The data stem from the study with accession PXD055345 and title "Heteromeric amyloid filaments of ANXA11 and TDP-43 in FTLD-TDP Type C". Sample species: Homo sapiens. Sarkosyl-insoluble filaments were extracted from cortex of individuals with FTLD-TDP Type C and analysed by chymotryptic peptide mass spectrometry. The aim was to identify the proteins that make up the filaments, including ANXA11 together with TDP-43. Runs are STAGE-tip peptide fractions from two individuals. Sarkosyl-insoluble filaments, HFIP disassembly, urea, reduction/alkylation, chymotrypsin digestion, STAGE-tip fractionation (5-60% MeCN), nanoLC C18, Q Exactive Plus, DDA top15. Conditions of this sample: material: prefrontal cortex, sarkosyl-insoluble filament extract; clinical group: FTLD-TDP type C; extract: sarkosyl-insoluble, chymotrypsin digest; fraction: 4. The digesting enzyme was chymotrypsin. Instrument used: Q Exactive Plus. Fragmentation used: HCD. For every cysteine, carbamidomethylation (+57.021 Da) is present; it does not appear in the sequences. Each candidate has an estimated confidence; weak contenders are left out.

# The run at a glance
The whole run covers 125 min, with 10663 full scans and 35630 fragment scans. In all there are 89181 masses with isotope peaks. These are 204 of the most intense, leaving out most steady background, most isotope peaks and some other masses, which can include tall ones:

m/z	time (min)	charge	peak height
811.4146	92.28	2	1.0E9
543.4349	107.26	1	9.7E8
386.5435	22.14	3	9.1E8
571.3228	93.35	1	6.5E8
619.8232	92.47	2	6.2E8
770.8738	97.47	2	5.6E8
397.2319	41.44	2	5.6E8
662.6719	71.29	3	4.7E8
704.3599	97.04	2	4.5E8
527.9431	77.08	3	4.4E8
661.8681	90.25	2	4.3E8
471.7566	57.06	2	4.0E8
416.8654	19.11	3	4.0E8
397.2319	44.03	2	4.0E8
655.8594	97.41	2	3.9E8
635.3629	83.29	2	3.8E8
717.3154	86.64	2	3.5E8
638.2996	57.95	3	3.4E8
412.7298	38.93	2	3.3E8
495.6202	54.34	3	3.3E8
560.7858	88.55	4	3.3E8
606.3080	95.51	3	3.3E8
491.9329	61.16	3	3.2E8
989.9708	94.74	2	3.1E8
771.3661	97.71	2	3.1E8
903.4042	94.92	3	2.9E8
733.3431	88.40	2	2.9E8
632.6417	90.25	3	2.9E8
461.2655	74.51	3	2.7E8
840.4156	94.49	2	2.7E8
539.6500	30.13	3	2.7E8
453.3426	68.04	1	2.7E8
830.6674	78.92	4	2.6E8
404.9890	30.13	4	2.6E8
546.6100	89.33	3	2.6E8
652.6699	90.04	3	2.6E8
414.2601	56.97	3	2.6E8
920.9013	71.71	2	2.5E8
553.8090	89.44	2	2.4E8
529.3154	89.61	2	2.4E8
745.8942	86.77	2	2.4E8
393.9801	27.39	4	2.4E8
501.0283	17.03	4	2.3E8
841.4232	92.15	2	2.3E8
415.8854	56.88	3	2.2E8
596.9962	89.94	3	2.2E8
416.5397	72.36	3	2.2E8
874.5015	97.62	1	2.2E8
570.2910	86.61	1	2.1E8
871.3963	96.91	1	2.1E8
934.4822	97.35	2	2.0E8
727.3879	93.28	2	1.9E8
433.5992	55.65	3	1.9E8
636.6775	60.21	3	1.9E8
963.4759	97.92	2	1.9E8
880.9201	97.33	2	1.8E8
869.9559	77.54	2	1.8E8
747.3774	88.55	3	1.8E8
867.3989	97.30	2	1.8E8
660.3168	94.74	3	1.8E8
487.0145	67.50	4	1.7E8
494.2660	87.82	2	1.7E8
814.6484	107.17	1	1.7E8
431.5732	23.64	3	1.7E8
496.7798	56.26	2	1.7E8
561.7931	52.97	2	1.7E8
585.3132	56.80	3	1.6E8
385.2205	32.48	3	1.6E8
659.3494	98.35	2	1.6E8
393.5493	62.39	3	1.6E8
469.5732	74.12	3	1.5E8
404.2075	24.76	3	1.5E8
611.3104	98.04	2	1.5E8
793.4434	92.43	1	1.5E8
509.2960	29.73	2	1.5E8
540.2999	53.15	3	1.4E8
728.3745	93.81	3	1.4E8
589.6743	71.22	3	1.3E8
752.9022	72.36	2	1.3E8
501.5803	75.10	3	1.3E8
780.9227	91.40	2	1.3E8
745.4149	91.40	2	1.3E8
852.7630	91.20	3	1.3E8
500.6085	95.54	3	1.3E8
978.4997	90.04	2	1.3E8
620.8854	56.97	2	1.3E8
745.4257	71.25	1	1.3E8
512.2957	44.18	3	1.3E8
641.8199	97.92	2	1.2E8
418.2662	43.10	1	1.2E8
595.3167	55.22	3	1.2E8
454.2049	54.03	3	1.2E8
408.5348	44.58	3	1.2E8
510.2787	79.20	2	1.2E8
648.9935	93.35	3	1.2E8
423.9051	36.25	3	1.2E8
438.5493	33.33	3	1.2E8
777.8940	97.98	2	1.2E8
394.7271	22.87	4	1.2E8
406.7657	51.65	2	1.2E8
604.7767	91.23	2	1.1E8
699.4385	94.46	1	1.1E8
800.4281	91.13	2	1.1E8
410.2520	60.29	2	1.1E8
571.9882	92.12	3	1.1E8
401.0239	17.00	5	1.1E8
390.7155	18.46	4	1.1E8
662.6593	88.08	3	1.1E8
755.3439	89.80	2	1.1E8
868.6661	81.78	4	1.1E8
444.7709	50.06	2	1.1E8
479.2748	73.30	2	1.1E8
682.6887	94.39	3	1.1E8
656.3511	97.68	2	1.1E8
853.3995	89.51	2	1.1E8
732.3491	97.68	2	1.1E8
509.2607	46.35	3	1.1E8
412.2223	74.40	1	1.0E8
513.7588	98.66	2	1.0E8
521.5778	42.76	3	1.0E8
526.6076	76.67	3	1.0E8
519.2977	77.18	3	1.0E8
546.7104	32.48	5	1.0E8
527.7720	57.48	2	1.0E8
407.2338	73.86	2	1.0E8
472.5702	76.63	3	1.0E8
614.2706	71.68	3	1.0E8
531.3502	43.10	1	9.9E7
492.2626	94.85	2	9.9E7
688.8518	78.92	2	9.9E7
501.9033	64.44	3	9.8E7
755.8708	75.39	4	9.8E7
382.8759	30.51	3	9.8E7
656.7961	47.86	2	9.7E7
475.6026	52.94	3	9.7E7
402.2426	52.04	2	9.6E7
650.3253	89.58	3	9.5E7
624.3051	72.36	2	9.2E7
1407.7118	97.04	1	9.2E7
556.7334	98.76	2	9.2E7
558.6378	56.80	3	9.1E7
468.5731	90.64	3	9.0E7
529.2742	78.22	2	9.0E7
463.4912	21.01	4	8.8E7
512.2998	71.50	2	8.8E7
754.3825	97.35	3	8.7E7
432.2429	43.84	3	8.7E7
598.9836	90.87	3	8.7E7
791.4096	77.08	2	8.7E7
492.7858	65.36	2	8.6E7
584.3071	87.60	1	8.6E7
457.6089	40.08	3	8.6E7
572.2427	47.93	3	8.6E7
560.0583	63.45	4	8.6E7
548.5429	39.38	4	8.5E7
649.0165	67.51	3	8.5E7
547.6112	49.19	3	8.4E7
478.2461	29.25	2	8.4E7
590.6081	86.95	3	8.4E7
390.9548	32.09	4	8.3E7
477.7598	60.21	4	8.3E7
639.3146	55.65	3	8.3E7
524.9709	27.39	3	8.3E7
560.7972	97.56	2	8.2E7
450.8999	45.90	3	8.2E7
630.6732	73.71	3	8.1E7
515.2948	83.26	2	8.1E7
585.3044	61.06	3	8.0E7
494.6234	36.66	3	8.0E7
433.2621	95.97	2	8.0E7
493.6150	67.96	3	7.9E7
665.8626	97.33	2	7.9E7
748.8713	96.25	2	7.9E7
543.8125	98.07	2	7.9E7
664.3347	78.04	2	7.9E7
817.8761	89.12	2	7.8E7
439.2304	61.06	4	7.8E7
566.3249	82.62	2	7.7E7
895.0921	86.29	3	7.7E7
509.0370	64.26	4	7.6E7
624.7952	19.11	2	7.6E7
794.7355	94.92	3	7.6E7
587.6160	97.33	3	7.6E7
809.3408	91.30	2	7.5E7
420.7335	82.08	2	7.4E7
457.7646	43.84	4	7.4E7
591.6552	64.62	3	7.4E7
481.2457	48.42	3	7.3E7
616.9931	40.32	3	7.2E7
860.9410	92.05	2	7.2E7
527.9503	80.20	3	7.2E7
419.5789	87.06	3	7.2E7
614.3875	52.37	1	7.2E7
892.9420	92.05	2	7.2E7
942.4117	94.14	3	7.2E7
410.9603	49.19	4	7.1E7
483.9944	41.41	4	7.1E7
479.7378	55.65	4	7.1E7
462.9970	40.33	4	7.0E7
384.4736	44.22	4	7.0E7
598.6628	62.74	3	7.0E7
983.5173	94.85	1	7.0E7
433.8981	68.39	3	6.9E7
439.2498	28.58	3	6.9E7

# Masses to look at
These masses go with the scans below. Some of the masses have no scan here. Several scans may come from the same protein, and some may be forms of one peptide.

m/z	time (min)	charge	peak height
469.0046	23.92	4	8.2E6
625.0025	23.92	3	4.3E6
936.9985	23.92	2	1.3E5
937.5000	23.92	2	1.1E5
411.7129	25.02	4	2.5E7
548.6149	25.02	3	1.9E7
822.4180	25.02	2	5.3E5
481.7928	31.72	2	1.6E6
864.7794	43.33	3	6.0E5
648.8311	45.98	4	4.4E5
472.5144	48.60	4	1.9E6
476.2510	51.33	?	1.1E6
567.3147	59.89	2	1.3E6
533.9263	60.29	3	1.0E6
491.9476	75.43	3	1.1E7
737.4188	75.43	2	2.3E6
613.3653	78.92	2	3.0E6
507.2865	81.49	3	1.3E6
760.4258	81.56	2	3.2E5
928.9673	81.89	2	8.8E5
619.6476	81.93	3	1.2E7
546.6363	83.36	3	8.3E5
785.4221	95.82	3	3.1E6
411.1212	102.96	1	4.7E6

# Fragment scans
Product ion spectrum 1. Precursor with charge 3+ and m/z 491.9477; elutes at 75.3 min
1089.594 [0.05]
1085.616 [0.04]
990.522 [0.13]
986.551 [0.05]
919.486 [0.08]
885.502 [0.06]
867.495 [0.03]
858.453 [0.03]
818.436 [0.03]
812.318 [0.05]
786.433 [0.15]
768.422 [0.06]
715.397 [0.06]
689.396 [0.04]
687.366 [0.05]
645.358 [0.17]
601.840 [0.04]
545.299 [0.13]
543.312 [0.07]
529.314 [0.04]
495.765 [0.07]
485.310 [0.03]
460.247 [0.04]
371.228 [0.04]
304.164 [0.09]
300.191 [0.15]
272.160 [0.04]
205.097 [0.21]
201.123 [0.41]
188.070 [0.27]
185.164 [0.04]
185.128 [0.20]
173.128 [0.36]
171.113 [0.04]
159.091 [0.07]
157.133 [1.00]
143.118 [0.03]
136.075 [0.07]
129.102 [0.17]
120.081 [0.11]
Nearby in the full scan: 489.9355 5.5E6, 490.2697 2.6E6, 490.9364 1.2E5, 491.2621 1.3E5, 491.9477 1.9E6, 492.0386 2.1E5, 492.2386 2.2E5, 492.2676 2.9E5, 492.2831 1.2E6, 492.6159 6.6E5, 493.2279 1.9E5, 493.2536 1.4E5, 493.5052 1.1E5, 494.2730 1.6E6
Likeliest peptide: AISLVATEKEKVW
Chance of being right: 0.99
Annotated peaks: 143.118 int VA-CO | 157.133 a_2 | 159.091 imm(W) | 171.113 int VA | 173.128 int IS-CO | 185.128 b_2 | 201.123 int IS | 205.097 y_1 | 272.160 b_3 | 300.191 int SLV | 304.164 y_2 | 371.228 int SLVA | 460.247 y_7++ | 485.310 int KEKV | 495.765 y_8++ | 545.299 y_9++ | 601.840 y_10++ | 645.358 y_11++ | 689.396 y_5 | 818.436 y_6 | 919.486 y_7 | 990.522 y_8 | 1089.594 y_9

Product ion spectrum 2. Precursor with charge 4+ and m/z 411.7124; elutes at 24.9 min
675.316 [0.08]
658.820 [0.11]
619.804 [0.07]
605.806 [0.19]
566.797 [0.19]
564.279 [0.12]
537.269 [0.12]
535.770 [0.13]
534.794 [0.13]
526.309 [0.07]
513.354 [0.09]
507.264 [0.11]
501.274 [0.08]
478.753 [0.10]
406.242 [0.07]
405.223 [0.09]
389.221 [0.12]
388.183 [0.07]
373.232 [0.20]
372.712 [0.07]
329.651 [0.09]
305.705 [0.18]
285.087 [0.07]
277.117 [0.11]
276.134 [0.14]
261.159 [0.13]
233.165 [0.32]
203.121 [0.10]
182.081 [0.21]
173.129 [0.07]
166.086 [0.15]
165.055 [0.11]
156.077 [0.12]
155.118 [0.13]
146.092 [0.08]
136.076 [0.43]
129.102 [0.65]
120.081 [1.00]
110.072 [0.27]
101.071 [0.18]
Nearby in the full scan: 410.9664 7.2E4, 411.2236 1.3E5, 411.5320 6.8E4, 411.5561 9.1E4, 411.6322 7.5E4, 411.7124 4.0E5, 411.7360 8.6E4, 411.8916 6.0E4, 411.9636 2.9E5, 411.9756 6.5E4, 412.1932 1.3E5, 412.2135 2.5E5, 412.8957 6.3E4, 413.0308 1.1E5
Likeliest peptide: FIQQGGGPDKKGHQF
Chance of being right: 0.99
Annotated peaks: 101.071 imm(Q) | 110.072 imm(H) | 120.081 imm(F) | 166.086 y_1 | 233.165 a_2 | 261.159 b_2 | 276.134 y_2-H2O | 277.117 y_2-NH3 | 372.712 y_6++ | 389.221 b_3 | 405.223 b_12+++ | 478.753 y_8++ | 507.264 y_9++ | 535.770 y_10++ | 564.279 y_11++ | 619.804 y_12-NH3++

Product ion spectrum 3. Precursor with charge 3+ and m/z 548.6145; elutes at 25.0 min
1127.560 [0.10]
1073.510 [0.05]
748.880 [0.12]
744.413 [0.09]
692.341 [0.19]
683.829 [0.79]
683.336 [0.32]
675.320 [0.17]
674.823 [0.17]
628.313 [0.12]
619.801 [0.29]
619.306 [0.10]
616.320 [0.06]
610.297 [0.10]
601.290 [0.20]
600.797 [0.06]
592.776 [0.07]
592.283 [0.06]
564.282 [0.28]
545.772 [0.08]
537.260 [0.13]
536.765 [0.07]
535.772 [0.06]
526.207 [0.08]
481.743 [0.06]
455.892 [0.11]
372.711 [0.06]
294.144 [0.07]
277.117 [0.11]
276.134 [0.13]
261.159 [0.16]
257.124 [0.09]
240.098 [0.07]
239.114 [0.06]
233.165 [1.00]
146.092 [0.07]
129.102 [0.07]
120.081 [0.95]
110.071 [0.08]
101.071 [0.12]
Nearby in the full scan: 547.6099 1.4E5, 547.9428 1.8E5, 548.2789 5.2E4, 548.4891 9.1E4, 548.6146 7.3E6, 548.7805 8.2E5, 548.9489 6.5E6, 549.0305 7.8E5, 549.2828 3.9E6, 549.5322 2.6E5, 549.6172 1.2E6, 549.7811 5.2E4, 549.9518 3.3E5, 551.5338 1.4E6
The same neutral mass as scan 2, at another charge and at about the same time. Recurring here: scan 2's b_2, y_6++, y_10++ and y_11++.
Likeliest peptide: FIQQGGGPDKKGHQF
Chance of being right: 0.99
Annotated peaks: 101.071 imm(Q) | 110.071 imm(H) | 120.081 imm(F) | 233.165 a_2 | 257.124 int QQ | 261.159 b_2 | 276.134 y_2-H2O | 277.117 y_2-NH3 | 294.144 y_2 | 372.711 y_6++ | 535.772 y_10++ | 564.282 y_11++ | 616.320 y_5 | 619.306 y_12-H2O++ | 619.801 y_12-NH3++ | 628.313 y_12++ | 683.336 y_13-H2O++ | 683.829 y_13-NH3++ | 692.341 y_13++ | 744.413 y_6 | 748.880 y_14++ | 1127.560 y_11

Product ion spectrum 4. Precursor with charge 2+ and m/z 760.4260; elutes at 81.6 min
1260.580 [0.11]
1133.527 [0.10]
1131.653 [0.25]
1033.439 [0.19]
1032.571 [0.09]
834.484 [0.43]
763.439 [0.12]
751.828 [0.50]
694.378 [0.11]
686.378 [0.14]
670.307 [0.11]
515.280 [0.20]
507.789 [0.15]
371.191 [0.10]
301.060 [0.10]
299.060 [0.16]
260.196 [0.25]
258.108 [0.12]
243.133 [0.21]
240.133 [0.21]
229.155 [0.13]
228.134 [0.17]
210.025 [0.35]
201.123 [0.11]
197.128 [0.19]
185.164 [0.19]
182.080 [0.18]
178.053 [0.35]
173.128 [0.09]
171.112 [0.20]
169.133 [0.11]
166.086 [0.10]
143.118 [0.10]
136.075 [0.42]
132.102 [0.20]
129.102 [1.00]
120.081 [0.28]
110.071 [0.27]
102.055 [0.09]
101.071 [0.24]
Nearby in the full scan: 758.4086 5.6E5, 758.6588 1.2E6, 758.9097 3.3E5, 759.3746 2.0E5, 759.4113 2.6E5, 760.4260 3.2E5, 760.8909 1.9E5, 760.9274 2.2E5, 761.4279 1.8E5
Likeliest peptide: KGHVDILAPTVQEL
Chance of being right: 0.90
Annotated peaks: 101.071 imm(Q) | 102.055 imm(E) | 110.071 imm(H) | 132.102 y_1 | 243.133 y_2-H2O | 371.191 y_3-H2O | 507.789 b_10-H2O++ | 686.378 y_6 | 763.439 b_7 | 834.484 b_8 | 1032.571 b_10 | 1131.653 b_11

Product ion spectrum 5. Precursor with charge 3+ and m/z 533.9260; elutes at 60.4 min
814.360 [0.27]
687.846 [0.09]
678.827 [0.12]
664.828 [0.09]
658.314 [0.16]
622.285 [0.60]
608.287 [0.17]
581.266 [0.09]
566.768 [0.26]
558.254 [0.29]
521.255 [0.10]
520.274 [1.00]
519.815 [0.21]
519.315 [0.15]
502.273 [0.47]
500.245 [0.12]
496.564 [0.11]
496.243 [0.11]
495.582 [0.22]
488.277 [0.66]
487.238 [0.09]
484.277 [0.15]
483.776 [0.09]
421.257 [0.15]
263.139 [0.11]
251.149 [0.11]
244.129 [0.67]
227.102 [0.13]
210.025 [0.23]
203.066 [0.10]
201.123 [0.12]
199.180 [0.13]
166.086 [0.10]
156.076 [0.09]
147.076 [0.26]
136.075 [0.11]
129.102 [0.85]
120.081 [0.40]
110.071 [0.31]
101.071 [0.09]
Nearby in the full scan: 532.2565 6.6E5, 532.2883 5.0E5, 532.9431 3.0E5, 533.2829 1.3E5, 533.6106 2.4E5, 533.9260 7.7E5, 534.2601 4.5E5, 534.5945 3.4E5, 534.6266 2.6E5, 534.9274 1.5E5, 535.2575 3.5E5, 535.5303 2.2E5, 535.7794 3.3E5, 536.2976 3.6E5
Likeliest peptide: SDFINRMHNQIPQ
Chance of being right: 0.90
Annotated peaks: 101.071 imm(Q) | 110.071 imm(H) | 120.081 imm(F) | 147.076 y_1 | 203.066 b_2 | 227.102 y_2-NH3 | 244.129 y_2 | 558.254 b_9++ | 622.285 b_10++ | 678.827 b_11++

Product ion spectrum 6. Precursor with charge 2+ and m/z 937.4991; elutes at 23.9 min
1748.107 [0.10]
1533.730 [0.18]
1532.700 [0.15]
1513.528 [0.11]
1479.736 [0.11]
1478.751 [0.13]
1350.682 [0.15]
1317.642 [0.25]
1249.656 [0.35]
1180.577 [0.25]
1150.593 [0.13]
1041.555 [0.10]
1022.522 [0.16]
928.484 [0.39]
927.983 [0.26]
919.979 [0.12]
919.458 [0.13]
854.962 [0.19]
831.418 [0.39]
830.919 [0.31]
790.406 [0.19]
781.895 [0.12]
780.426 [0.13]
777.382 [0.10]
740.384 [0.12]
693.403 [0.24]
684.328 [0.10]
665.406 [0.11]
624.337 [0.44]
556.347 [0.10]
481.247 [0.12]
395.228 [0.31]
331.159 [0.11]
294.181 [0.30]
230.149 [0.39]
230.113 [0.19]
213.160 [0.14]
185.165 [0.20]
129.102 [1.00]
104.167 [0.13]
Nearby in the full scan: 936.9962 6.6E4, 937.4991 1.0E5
Likeliest peptide: IVKSQHSGNAQVTQTKF picked at isotope +1
Chance of being right: 0.99
Annotated peaks: 185.165 a_2 | 213.160 b_2 | 230.113 int TQ | 230.149 int TK | 294.181 y_2 | 331.159 int TQT | 395.228 y_3 | 481.247 int KSQH | 556.347 b_5 | 624.337 y_5 | 665.406 a_6 | 693.403 b_6 | 780.426 b_7 | 781.895 b_15-NH3++ | 790.406 b_15++ | 830.919 y_15++ | 831.418 y_15++ isotope | 927.983 precursor-H2O++ | 928.484 precursor-NH3++ | 1022.522 b_10 | 1150.593 b_11 | 1180.577 y_11 | 1249.656 b_12 | 1317.642 y_12 | 1350.682 b_13 | 1478.751 b_14

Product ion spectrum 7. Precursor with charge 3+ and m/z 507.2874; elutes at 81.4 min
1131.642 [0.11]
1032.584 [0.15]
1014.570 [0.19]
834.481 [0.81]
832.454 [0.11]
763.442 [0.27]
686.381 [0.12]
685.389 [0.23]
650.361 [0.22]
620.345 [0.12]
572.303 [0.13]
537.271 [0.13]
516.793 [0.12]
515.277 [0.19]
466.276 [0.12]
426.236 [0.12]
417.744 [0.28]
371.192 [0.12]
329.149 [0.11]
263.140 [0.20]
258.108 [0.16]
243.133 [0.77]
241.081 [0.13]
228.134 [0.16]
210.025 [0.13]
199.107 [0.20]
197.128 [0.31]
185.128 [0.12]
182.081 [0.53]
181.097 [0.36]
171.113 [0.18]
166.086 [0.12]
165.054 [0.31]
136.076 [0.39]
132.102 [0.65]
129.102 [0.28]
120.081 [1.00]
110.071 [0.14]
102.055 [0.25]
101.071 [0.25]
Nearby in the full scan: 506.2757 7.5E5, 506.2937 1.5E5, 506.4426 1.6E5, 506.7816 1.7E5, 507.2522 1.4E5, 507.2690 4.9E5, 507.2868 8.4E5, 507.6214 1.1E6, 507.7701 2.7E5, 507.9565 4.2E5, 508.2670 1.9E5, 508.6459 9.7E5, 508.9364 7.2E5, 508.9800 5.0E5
Same neutral mass as scan 4, in a different charge state and at about the same time. The peaks in common include that scan's b_7, b_8, b_10, b_11, y_1 and y_6.
Likeliest peptide: KGHVDILAPTVQEL
Chance of being right: 0.99
Annotated peaks: 101.071 imm(Q) | 102.055 imm(E) | 110.071 imm(H) | 132.102 y_1 | 171.113 int PT-CO | 181.097 int PT-H2O | 185.128 int LA | 199.107 int PT | 228.134 int VQ | 243.133 y_2-H2O | 258.108 int QE | 371.192 y_3-H2O | 417.744 b_8++ | 426.236 int PTVQ | 466.276 b_9++ | 516.793 b_10++ | 537.271 b_5 | 650.361 b_6 | 686.381 y_6 | 763.442 b_7 | 834.481 b_8 | 1014.570 b_10-H2O | 1032.584 b_10 | 1131.642 b_11

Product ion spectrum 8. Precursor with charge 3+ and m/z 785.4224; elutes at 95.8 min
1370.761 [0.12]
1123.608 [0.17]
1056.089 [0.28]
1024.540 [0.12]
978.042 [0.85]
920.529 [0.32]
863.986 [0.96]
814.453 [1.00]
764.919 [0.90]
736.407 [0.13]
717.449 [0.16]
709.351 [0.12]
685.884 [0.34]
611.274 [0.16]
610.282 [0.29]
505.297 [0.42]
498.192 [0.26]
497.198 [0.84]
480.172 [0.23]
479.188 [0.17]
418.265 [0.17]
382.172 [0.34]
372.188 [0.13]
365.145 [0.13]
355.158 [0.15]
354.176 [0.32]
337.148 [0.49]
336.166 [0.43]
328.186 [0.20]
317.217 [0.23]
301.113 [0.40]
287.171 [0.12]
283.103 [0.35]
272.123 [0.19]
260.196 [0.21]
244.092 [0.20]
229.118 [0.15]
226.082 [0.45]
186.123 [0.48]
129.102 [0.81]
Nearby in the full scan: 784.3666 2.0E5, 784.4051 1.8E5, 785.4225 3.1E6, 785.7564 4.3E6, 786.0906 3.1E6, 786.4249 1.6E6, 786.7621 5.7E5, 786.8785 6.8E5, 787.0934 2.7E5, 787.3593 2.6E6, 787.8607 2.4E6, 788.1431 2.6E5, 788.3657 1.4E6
Likeliest peptide: ENGVDIVVGTPGRLDDLVSTGKL
Chance of being right: 0.99
Annotated peaks: 186.123 int GK | 226.082 b_2-H2O | 229.118 int DI | 244.092 b_2 | 260.196 y_2 | 272.123 int GVD | 283.103 b_3-H2O | 287.171 int TGK | 301.113 b_3 | 317.217 y_3 | 328.186 int VDI | 382.172 b_4-H2O | 418.265 y_4 | 497.198 b_5-H2O | 505.297 y_5 | 610.282 b_6-H2O | 685.884 y_13++ | 709.351 b_7-H2O | 717.449 y_7 | 736.407 y_14++ | 764.919 y_15++ | 814.453 y_16++ | 863.986 y_17++ | 920.529 y_18++ | 978.042 y_19++ | 1056.089 y_21++ | 1370.761 y_13

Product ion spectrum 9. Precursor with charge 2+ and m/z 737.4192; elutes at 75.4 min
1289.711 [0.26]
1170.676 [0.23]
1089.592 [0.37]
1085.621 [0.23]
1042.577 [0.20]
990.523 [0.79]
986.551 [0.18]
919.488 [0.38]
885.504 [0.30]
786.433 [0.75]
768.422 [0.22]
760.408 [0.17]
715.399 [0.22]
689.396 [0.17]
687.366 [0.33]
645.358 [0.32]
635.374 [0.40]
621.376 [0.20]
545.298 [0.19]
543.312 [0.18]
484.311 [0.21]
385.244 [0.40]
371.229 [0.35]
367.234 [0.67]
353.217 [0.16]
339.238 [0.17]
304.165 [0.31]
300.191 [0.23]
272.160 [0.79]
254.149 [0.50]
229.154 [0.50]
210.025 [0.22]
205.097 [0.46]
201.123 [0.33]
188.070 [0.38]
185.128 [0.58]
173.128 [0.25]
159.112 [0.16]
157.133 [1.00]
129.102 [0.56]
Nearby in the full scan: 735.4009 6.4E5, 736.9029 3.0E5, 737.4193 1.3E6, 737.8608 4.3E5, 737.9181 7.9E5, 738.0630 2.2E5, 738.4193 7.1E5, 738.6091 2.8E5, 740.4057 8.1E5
The same neutral mass as scan 1, in a different charge state and at about the same time. Shared peaks include scan 1's y_1, y_2, y_5, y_7, y_8, y_9, y_9++ and y_11++.
Likeliest peptide: AISLVATEKEKVW
Chance of being right: 0.99
Annotated peaks: 157.133 a_2 | 173.128 int IS-CO | 185.128 b_2 | 201.123 int IS | 205.097 y_1 | 254.149 b_3-H2O | 272.160 b_3 | 300.191 int SLV | 304.165 y_2 | 367.234 b_4-H2O | 371.229 int SLVA | 385.244 b_4 | 484.311 b_5 | 545.298 y_9++ | 635.374 b_12++ | 645.358 y_11++ | 689.396 y_5 | 919.488 y_7 | 990.523 y_8 | 1042.577 b_10 | 1089.592 y_9 | 1170.676 b_11 | 1289.711 y_11

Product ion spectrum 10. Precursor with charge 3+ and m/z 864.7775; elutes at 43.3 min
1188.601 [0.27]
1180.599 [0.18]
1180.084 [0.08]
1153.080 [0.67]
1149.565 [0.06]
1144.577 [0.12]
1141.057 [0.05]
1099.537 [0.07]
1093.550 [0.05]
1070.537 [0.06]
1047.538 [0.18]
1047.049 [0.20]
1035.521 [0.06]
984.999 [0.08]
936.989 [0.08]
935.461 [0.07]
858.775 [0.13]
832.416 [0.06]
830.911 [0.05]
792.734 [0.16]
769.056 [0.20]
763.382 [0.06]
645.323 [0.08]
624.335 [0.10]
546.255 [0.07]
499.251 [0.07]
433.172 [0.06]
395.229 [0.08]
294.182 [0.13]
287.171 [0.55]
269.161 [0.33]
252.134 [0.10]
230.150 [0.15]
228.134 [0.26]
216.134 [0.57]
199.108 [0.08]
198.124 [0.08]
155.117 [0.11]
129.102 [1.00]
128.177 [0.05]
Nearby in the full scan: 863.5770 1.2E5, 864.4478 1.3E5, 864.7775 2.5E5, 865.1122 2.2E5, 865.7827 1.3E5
Likeliest peptide: SKAPDGYIVKSQHSGNAQVTQTKF picked at isotope +1
Chance of being right: 0.90
Annotated peaks: 198.124 b_2-H2O | 199.108 b_2-NH3 | 216.134 b_2 | 228.134 int QV | 230.150 int TK | 269.161 b_3-H2O | 287.171 b_3 | 294.182 y_2 | 395.229 y_3 | 433.172 int PDGY | 499.251 b_5 | 546.255 int PDGYI | 624.335 y_5 | 645.323 int PDGYIV | 769.056 y_21+++ | 792.734 y_22+++ | 830.911 y_15++ | 832.416 b_8 | 858.775 precursor-NH3+++ | 936.989 y_17++ | 1047.049 y_19++ | 1093.550 y_10 | 1141.057 b_22-NH3++ | 1144.577 y_21-NH3++ | 1149.565 b_22++ | 1153.080 y_21++ | 1180.084 y_22-NH3++ | 1180.599 y_11 | 1188.601 y_22++

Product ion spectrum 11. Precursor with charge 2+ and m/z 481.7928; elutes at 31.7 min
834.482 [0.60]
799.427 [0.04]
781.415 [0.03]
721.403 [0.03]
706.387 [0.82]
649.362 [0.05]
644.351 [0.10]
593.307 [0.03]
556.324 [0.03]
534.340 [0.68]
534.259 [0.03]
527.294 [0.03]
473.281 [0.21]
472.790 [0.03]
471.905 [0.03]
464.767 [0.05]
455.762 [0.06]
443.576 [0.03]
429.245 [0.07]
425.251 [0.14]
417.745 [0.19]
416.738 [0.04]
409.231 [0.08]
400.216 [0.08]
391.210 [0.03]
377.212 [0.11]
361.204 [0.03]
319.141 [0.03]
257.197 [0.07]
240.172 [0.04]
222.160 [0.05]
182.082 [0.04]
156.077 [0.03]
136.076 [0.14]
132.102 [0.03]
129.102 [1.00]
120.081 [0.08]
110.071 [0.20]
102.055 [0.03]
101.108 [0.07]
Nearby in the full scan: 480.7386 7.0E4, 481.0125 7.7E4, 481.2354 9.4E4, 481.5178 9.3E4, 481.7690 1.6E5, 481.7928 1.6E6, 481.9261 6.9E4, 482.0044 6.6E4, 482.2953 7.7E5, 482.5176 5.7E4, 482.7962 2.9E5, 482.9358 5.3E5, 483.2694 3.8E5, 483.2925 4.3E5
Likeliest peptide: KKGDVRFL
Chance of being right: 0.99
Annotated peaks: 101.108 a_1 | 120.081 imm(F) | 132.102 y_1 | 240.172 b_2-NH3 | 257.197 b_2 | 400.216 int KGDV | 409.231 y_7-NH3++ | 417.745 y_7++ | 429.245 b_4 | 472.790 precursor-H2O++ | 473.281 precursor-NH3++ | 534.340 y_4 | 649.362 y_5 | 706.387 y_6 | 834.482 y_7

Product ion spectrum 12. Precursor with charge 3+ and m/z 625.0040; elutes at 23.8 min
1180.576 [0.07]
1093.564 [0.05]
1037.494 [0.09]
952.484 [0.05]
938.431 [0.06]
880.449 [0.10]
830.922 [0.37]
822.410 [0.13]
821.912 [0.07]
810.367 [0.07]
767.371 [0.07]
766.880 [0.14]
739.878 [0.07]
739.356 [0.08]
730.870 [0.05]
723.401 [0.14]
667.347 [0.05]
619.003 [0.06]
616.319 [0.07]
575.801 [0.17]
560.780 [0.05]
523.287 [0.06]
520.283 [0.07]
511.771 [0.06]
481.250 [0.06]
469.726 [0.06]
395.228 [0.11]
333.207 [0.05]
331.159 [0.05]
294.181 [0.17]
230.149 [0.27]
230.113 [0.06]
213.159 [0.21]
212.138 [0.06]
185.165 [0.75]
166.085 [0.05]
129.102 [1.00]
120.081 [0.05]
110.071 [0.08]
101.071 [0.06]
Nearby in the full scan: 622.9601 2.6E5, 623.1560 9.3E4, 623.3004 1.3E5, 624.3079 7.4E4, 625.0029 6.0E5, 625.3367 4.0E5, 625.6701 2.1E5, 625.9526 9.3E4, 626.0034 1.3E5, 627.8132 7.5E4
Likeliest peptide: IVKSQHSGNAQVTQTKF
Chance of being right: 0.99
Annotated peaks: 101.071 imm(Q) | 110.071 imm(H) | 120.081 imm(F) | 166.085 y_1 | 185.165 a_2 | 212.138 int TK-H2O | 213.159 b_2 | 230.113 int TQ | 230.149 int TK | 294.181 y_2 | 331.159 int TQT | 395.228 y_3 | 481.250 int KSQH | 511.771 b_10++ | 523.287 y_4 | 575.801 b_11++ | 616.319 b_12-H2O++ | 619.003 precursor-H2O+++ | 667.347 b_13-NH3++ | 723.401 y_6 | 730.870 b_14-H2O++ | 739.878 b_14++ | 766.880 y_14++ | 821.912 y_15-H2O++ | 822.410 y_15-NH3++ | 830.922 y_15++ | 880.449 y_16++ | 1093.564 y_10 | 1180.576 y_11

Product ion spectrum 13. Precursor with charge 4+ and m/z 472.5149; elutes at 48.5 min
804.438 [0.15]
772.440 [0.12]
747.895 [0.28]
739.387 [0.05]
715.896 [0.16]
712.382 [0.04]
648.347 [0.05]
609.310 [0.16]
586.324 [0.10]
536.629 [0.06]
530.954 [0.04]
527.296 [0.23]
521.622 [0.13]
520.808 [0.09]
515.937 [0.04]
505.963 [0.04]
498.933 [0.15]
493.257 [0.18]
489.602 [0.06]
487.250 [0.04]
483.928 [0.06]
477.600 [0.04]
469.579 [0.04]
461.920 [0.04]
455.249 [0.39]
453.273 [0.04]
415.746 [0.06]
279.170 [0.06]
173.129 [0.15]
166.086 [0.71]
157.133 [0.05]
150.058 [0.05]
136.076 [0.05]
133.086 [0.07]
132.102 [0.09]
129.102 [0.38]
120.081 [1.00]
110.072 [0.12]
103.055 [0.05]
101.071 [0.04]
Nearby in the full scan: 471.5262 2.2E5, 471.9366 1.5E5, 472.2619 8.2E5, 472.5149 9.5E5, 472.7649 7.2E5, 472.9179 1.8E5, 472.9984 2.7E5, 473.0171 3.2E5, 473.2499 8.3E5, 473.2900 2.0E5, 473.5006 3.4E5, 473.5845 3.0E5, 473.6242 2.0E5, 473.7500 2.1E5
Likeliest peptide: AVRAIKEHKM(ox)DQAIIF picked at isotope +1
Chance of being right: 0.90
Annotated peaks: 101.071 imm(Q) | 110.072 imm(H) | 120.081 imm(F) | 166.086 y_1 | 279.170 y_2 | 453.273 b_8++ | 498.933 b_13+++ | 536.629 b_14+++ | 648.347 b_11++ | 712.382 b_12++ | 739.387 b_13-NH3++ | 747.895 b_13++ | 804.438 b_14++

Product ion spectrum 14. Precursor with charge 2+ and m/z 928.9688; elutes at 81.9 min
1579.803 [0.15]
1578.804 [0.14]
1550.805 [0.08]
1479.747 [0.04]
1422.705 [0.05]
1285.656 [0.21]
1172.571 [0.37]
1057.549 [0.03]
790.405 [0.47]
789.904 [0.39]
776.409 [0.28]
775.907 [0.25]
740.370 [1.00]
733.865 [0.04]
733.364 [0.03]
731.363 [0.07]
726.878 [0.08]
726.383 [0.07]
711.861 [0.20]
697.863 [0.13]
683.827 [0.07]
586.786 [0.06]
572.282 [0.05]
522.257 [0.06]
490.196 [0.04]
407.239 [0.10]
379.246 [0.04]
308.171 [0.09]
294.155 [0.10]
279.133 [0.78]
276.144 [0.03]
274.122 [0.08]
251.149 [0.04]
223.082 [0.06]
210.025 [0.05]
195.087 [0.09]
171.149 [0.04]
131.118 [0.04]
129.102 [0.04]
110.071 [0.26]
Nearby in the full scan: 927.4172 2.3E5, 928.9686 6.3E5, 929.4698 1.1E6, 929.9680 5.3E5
Likeliest peptide: ICTDVAARGIDIHGVPY
Chance of being right: 0.99
Annotated peaks: 110.071 imm(H) | 195.087 int HG | 251.149 int IH | 274.122 b_2 | 279.133 y_2 | 294.155 int HGV | 308.171 int IHG | 407.239 int IHGV | 490.196 b_4 | 572.282 y_5 | 586.786 b_11++ | 711.861 b_13++ | 731.363 b_14-H2O++ | 740.370 b_14++ | 789.904 b_15++ | 790.405 b_15++ isotope | 1057.549 b_10 | 1172.571 b_11 | 1285.656 b_12 | 1422.705 b_13 | 1479.747 b_14 | 1550.805 a_15 | 1578.804 b_15 | 1579.803 b_15 isotope

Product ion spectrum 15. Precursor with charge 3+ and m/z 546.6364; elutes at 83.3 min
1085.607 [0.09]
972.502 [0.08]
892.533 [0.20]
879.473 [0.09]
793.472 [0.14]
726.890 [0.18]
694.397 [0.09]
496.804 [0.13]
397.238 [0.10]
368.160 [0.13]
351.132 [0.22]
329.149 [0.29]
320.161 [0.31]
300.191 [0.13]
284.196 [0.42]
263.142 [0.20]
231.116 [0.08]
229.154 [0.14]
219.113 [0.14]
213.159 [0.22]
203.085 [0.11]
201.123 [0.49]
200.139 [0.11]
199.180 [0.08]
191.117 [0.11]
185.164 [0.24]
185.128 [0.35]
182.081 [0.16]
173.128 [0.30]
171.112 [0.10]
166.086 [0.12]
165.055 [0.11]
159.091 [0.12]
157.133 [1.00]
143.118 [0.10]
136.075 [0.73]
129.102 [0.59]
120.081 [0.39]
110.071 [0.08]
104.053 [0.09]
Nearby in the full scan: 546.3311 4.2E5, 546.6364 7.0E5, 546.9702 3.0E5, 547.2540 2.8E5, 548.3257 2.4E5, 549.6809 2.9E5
Likeliest peptide: AISLVATEKEKVWY picked at isotope +1
Chance of being right: 0.60
Annotated peaks: 136.075 imm(Y) | 157.133 a_2 | 159.091 imm(W) | 182.081 y_1 | 185.128 b_2 | 284.196 int LVA | 300.191 int SLV | 368.160 y_2 | 726.890 y_12++

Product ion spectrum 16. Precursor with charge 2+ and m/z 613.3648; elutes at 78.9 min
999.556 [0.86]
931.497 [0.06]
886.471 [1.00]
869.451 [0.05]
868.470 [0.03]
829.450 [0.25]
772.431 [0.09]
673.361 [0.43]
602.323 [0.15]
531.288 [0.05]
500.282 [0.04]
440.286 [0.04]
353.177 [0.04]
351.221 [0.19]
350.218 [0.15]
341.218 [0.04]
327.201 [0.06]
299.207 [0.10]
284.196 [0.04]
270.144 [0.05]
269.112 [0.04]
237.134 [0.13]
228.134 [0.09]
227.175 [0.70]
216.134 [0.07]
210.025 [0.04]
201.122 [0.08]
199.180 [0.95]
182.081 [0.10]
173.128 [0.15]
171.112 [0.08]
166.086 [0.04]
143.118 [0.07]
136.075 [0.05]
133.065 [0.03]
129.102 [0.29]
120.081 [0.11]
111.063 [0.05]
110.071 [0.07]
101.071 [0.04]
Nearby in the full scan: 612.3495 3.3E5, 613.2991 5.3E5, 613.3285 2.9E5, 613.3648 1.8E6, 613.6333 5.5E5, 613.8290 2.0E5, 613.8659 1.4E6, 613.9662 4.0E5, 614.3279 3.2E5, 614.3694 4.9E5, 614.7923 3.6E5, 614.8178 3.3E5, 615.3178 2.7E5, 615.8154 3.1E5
Likeliest peptide: LIIGGVAARDQL
Chance of being right: 0.99
Annotated peaks: 101.071 imm(Q) | 143.118 int IG-CO | 171.112 int IG | 199.180 a_2 | 227.175 b_2 | 228.134 int IGG | 284.196 int IIG | 327.201 int IGGV | 341.218 int IIGG | 500.282 y_10++ | 531.288 y_4 | 602.323 y_5 | 673.361 y_6 | 772.431 y_7 | 829.450 y_8 | 868.470 y_9-H2O | 869.451 y_9-NH3 | 886.471 y_9 | 999.556 y_10

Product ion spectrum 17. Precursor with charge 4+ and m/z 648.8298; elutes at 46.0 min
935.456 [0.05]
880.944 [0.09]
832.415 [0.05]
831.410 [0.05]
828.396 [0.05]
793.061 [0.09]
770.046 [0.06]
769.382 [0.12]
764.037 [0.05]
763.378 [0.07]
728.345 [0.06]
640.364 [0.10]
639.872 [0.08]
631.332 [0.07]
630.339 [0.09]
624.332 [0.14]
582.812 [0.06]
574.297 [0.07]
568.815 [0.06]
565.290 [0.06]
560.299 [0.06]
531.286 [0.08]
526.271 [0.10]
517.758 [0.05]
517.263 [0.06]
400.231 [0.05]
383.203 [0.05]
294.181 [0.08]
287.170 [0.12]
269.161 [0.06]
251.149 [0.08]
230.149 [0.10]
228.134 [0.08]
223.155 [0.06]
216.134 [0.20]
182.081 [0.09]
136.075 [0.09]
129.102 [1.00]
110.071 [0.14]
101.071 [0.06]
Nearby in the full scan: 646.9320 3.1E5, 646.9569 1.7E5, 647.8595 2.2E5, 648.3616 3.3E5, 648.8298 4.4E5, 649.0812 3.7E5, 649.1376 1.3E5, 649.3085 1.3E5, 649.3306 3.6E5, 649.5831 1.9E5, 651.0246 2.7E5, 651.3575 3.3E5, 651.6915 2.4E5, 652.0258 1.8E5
Likeliest peptide: SKAPDGYIVKSQHSGN(deam)AQVTQTKF
Chance of being right: 0.50
Other contenders: SKAPDGYIVKSQ(deam)HSGNAQVTQTKF [0.15]; SKAPDGYIVKSQHSGNAQ(deam)VTQTKF [0.15]
These differ only in where the modification sits.
Annotated peaks (top candidate): 101.071 imm(Q) | 110.071 imm(H) | 136.075 imm(Y) | 216.134 b_2 | 269.161 b_3-H2O | 287.170 b_3 | 294.181 y_2 | 565.290 b_11-NH3++ | 624.332 y_5 | 769.382 y_21+++ | 793.061 y_22+++ | 831.410 y_15++ | 832.415 b_8 | 880.944 y_16++ | 935.456 b_18++

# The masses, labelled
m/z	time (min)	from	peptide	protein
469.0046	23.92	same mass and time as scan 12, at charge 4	IVKSQHSGNAQVTQTKF	DDX1
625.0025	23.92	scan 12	IVKSQHSGNAQVTQTKF	DDX1
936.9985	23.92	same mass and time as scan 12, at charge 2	IVKSQHSGNAQVTQTKF	DDX1
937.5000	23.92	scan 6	IVKSQHSGNAQVTQTKF picked at isotope +1	DDX1
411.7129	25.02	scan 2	FIQQGGGPDKKGHQF	DDX1
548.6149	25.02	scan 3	FIQQGGGPDKKGHQF	DDX1
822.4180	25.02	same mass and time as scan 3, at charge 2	FIQQGGGPDKKGHQF	DDX1
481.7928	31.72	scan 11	KKGDVRFL	DDX1
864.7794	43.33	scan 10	SKAPDGYIVKSQHSGNAQVTQTKF picked at isotope +1	DDX1
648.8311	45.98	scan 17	SKAPDGYIVKSQHSGN(deam)AQVTQTKF (uncertain)	DDX1, if the peptide is right
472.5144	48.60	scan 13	AVRAIKEHKM(ox)DQAIIF picked at isotope +1	DDX1
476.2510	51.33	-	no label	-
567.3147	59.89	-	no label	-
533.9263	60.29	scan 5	SDFINRMHNQIPQ	DDX1
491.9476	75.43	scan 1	AISLVATEKEKVW	DDX1
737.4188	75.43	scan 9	AISLVATEKEKVW	DDX1
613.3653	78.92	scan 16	LIIGGVAARDQL	DDX1
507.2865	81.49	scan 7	KGHVDILAPTVQEL	DDX1
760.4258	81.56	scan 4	KGHVDILAPTVQEL	DDX1
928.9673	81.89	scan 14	ICTDVAARGIDIHGVPY	DDX1
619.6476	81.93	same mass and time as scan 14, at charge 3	ICTDVAARGIDIHGVPY	DDX1
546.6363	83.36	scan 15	AISLVATEKEKVWY picked at isotope +1 (uncertain)	DDX1, if the peptide is right
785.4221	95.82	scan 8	ENGVDIVVGTPGRLDDLVSTGKL	DDX1
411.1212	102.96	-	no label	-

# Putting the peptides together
- Scans 1, 2, 3, 4, 5, 6, 7, 8, 9, 10, 11, 12, 13, 14 and 16: 11 peptides of ATP-dependent RNA helicase DDX1 (DDX1, Q92499). These scans cover residues 259-282, 322-333, 337-359, 381-393, 497-512, 526-540, 562-586, 615-627 and 702-715 of its 740 residues. Scans 15 and 17 may belong here too.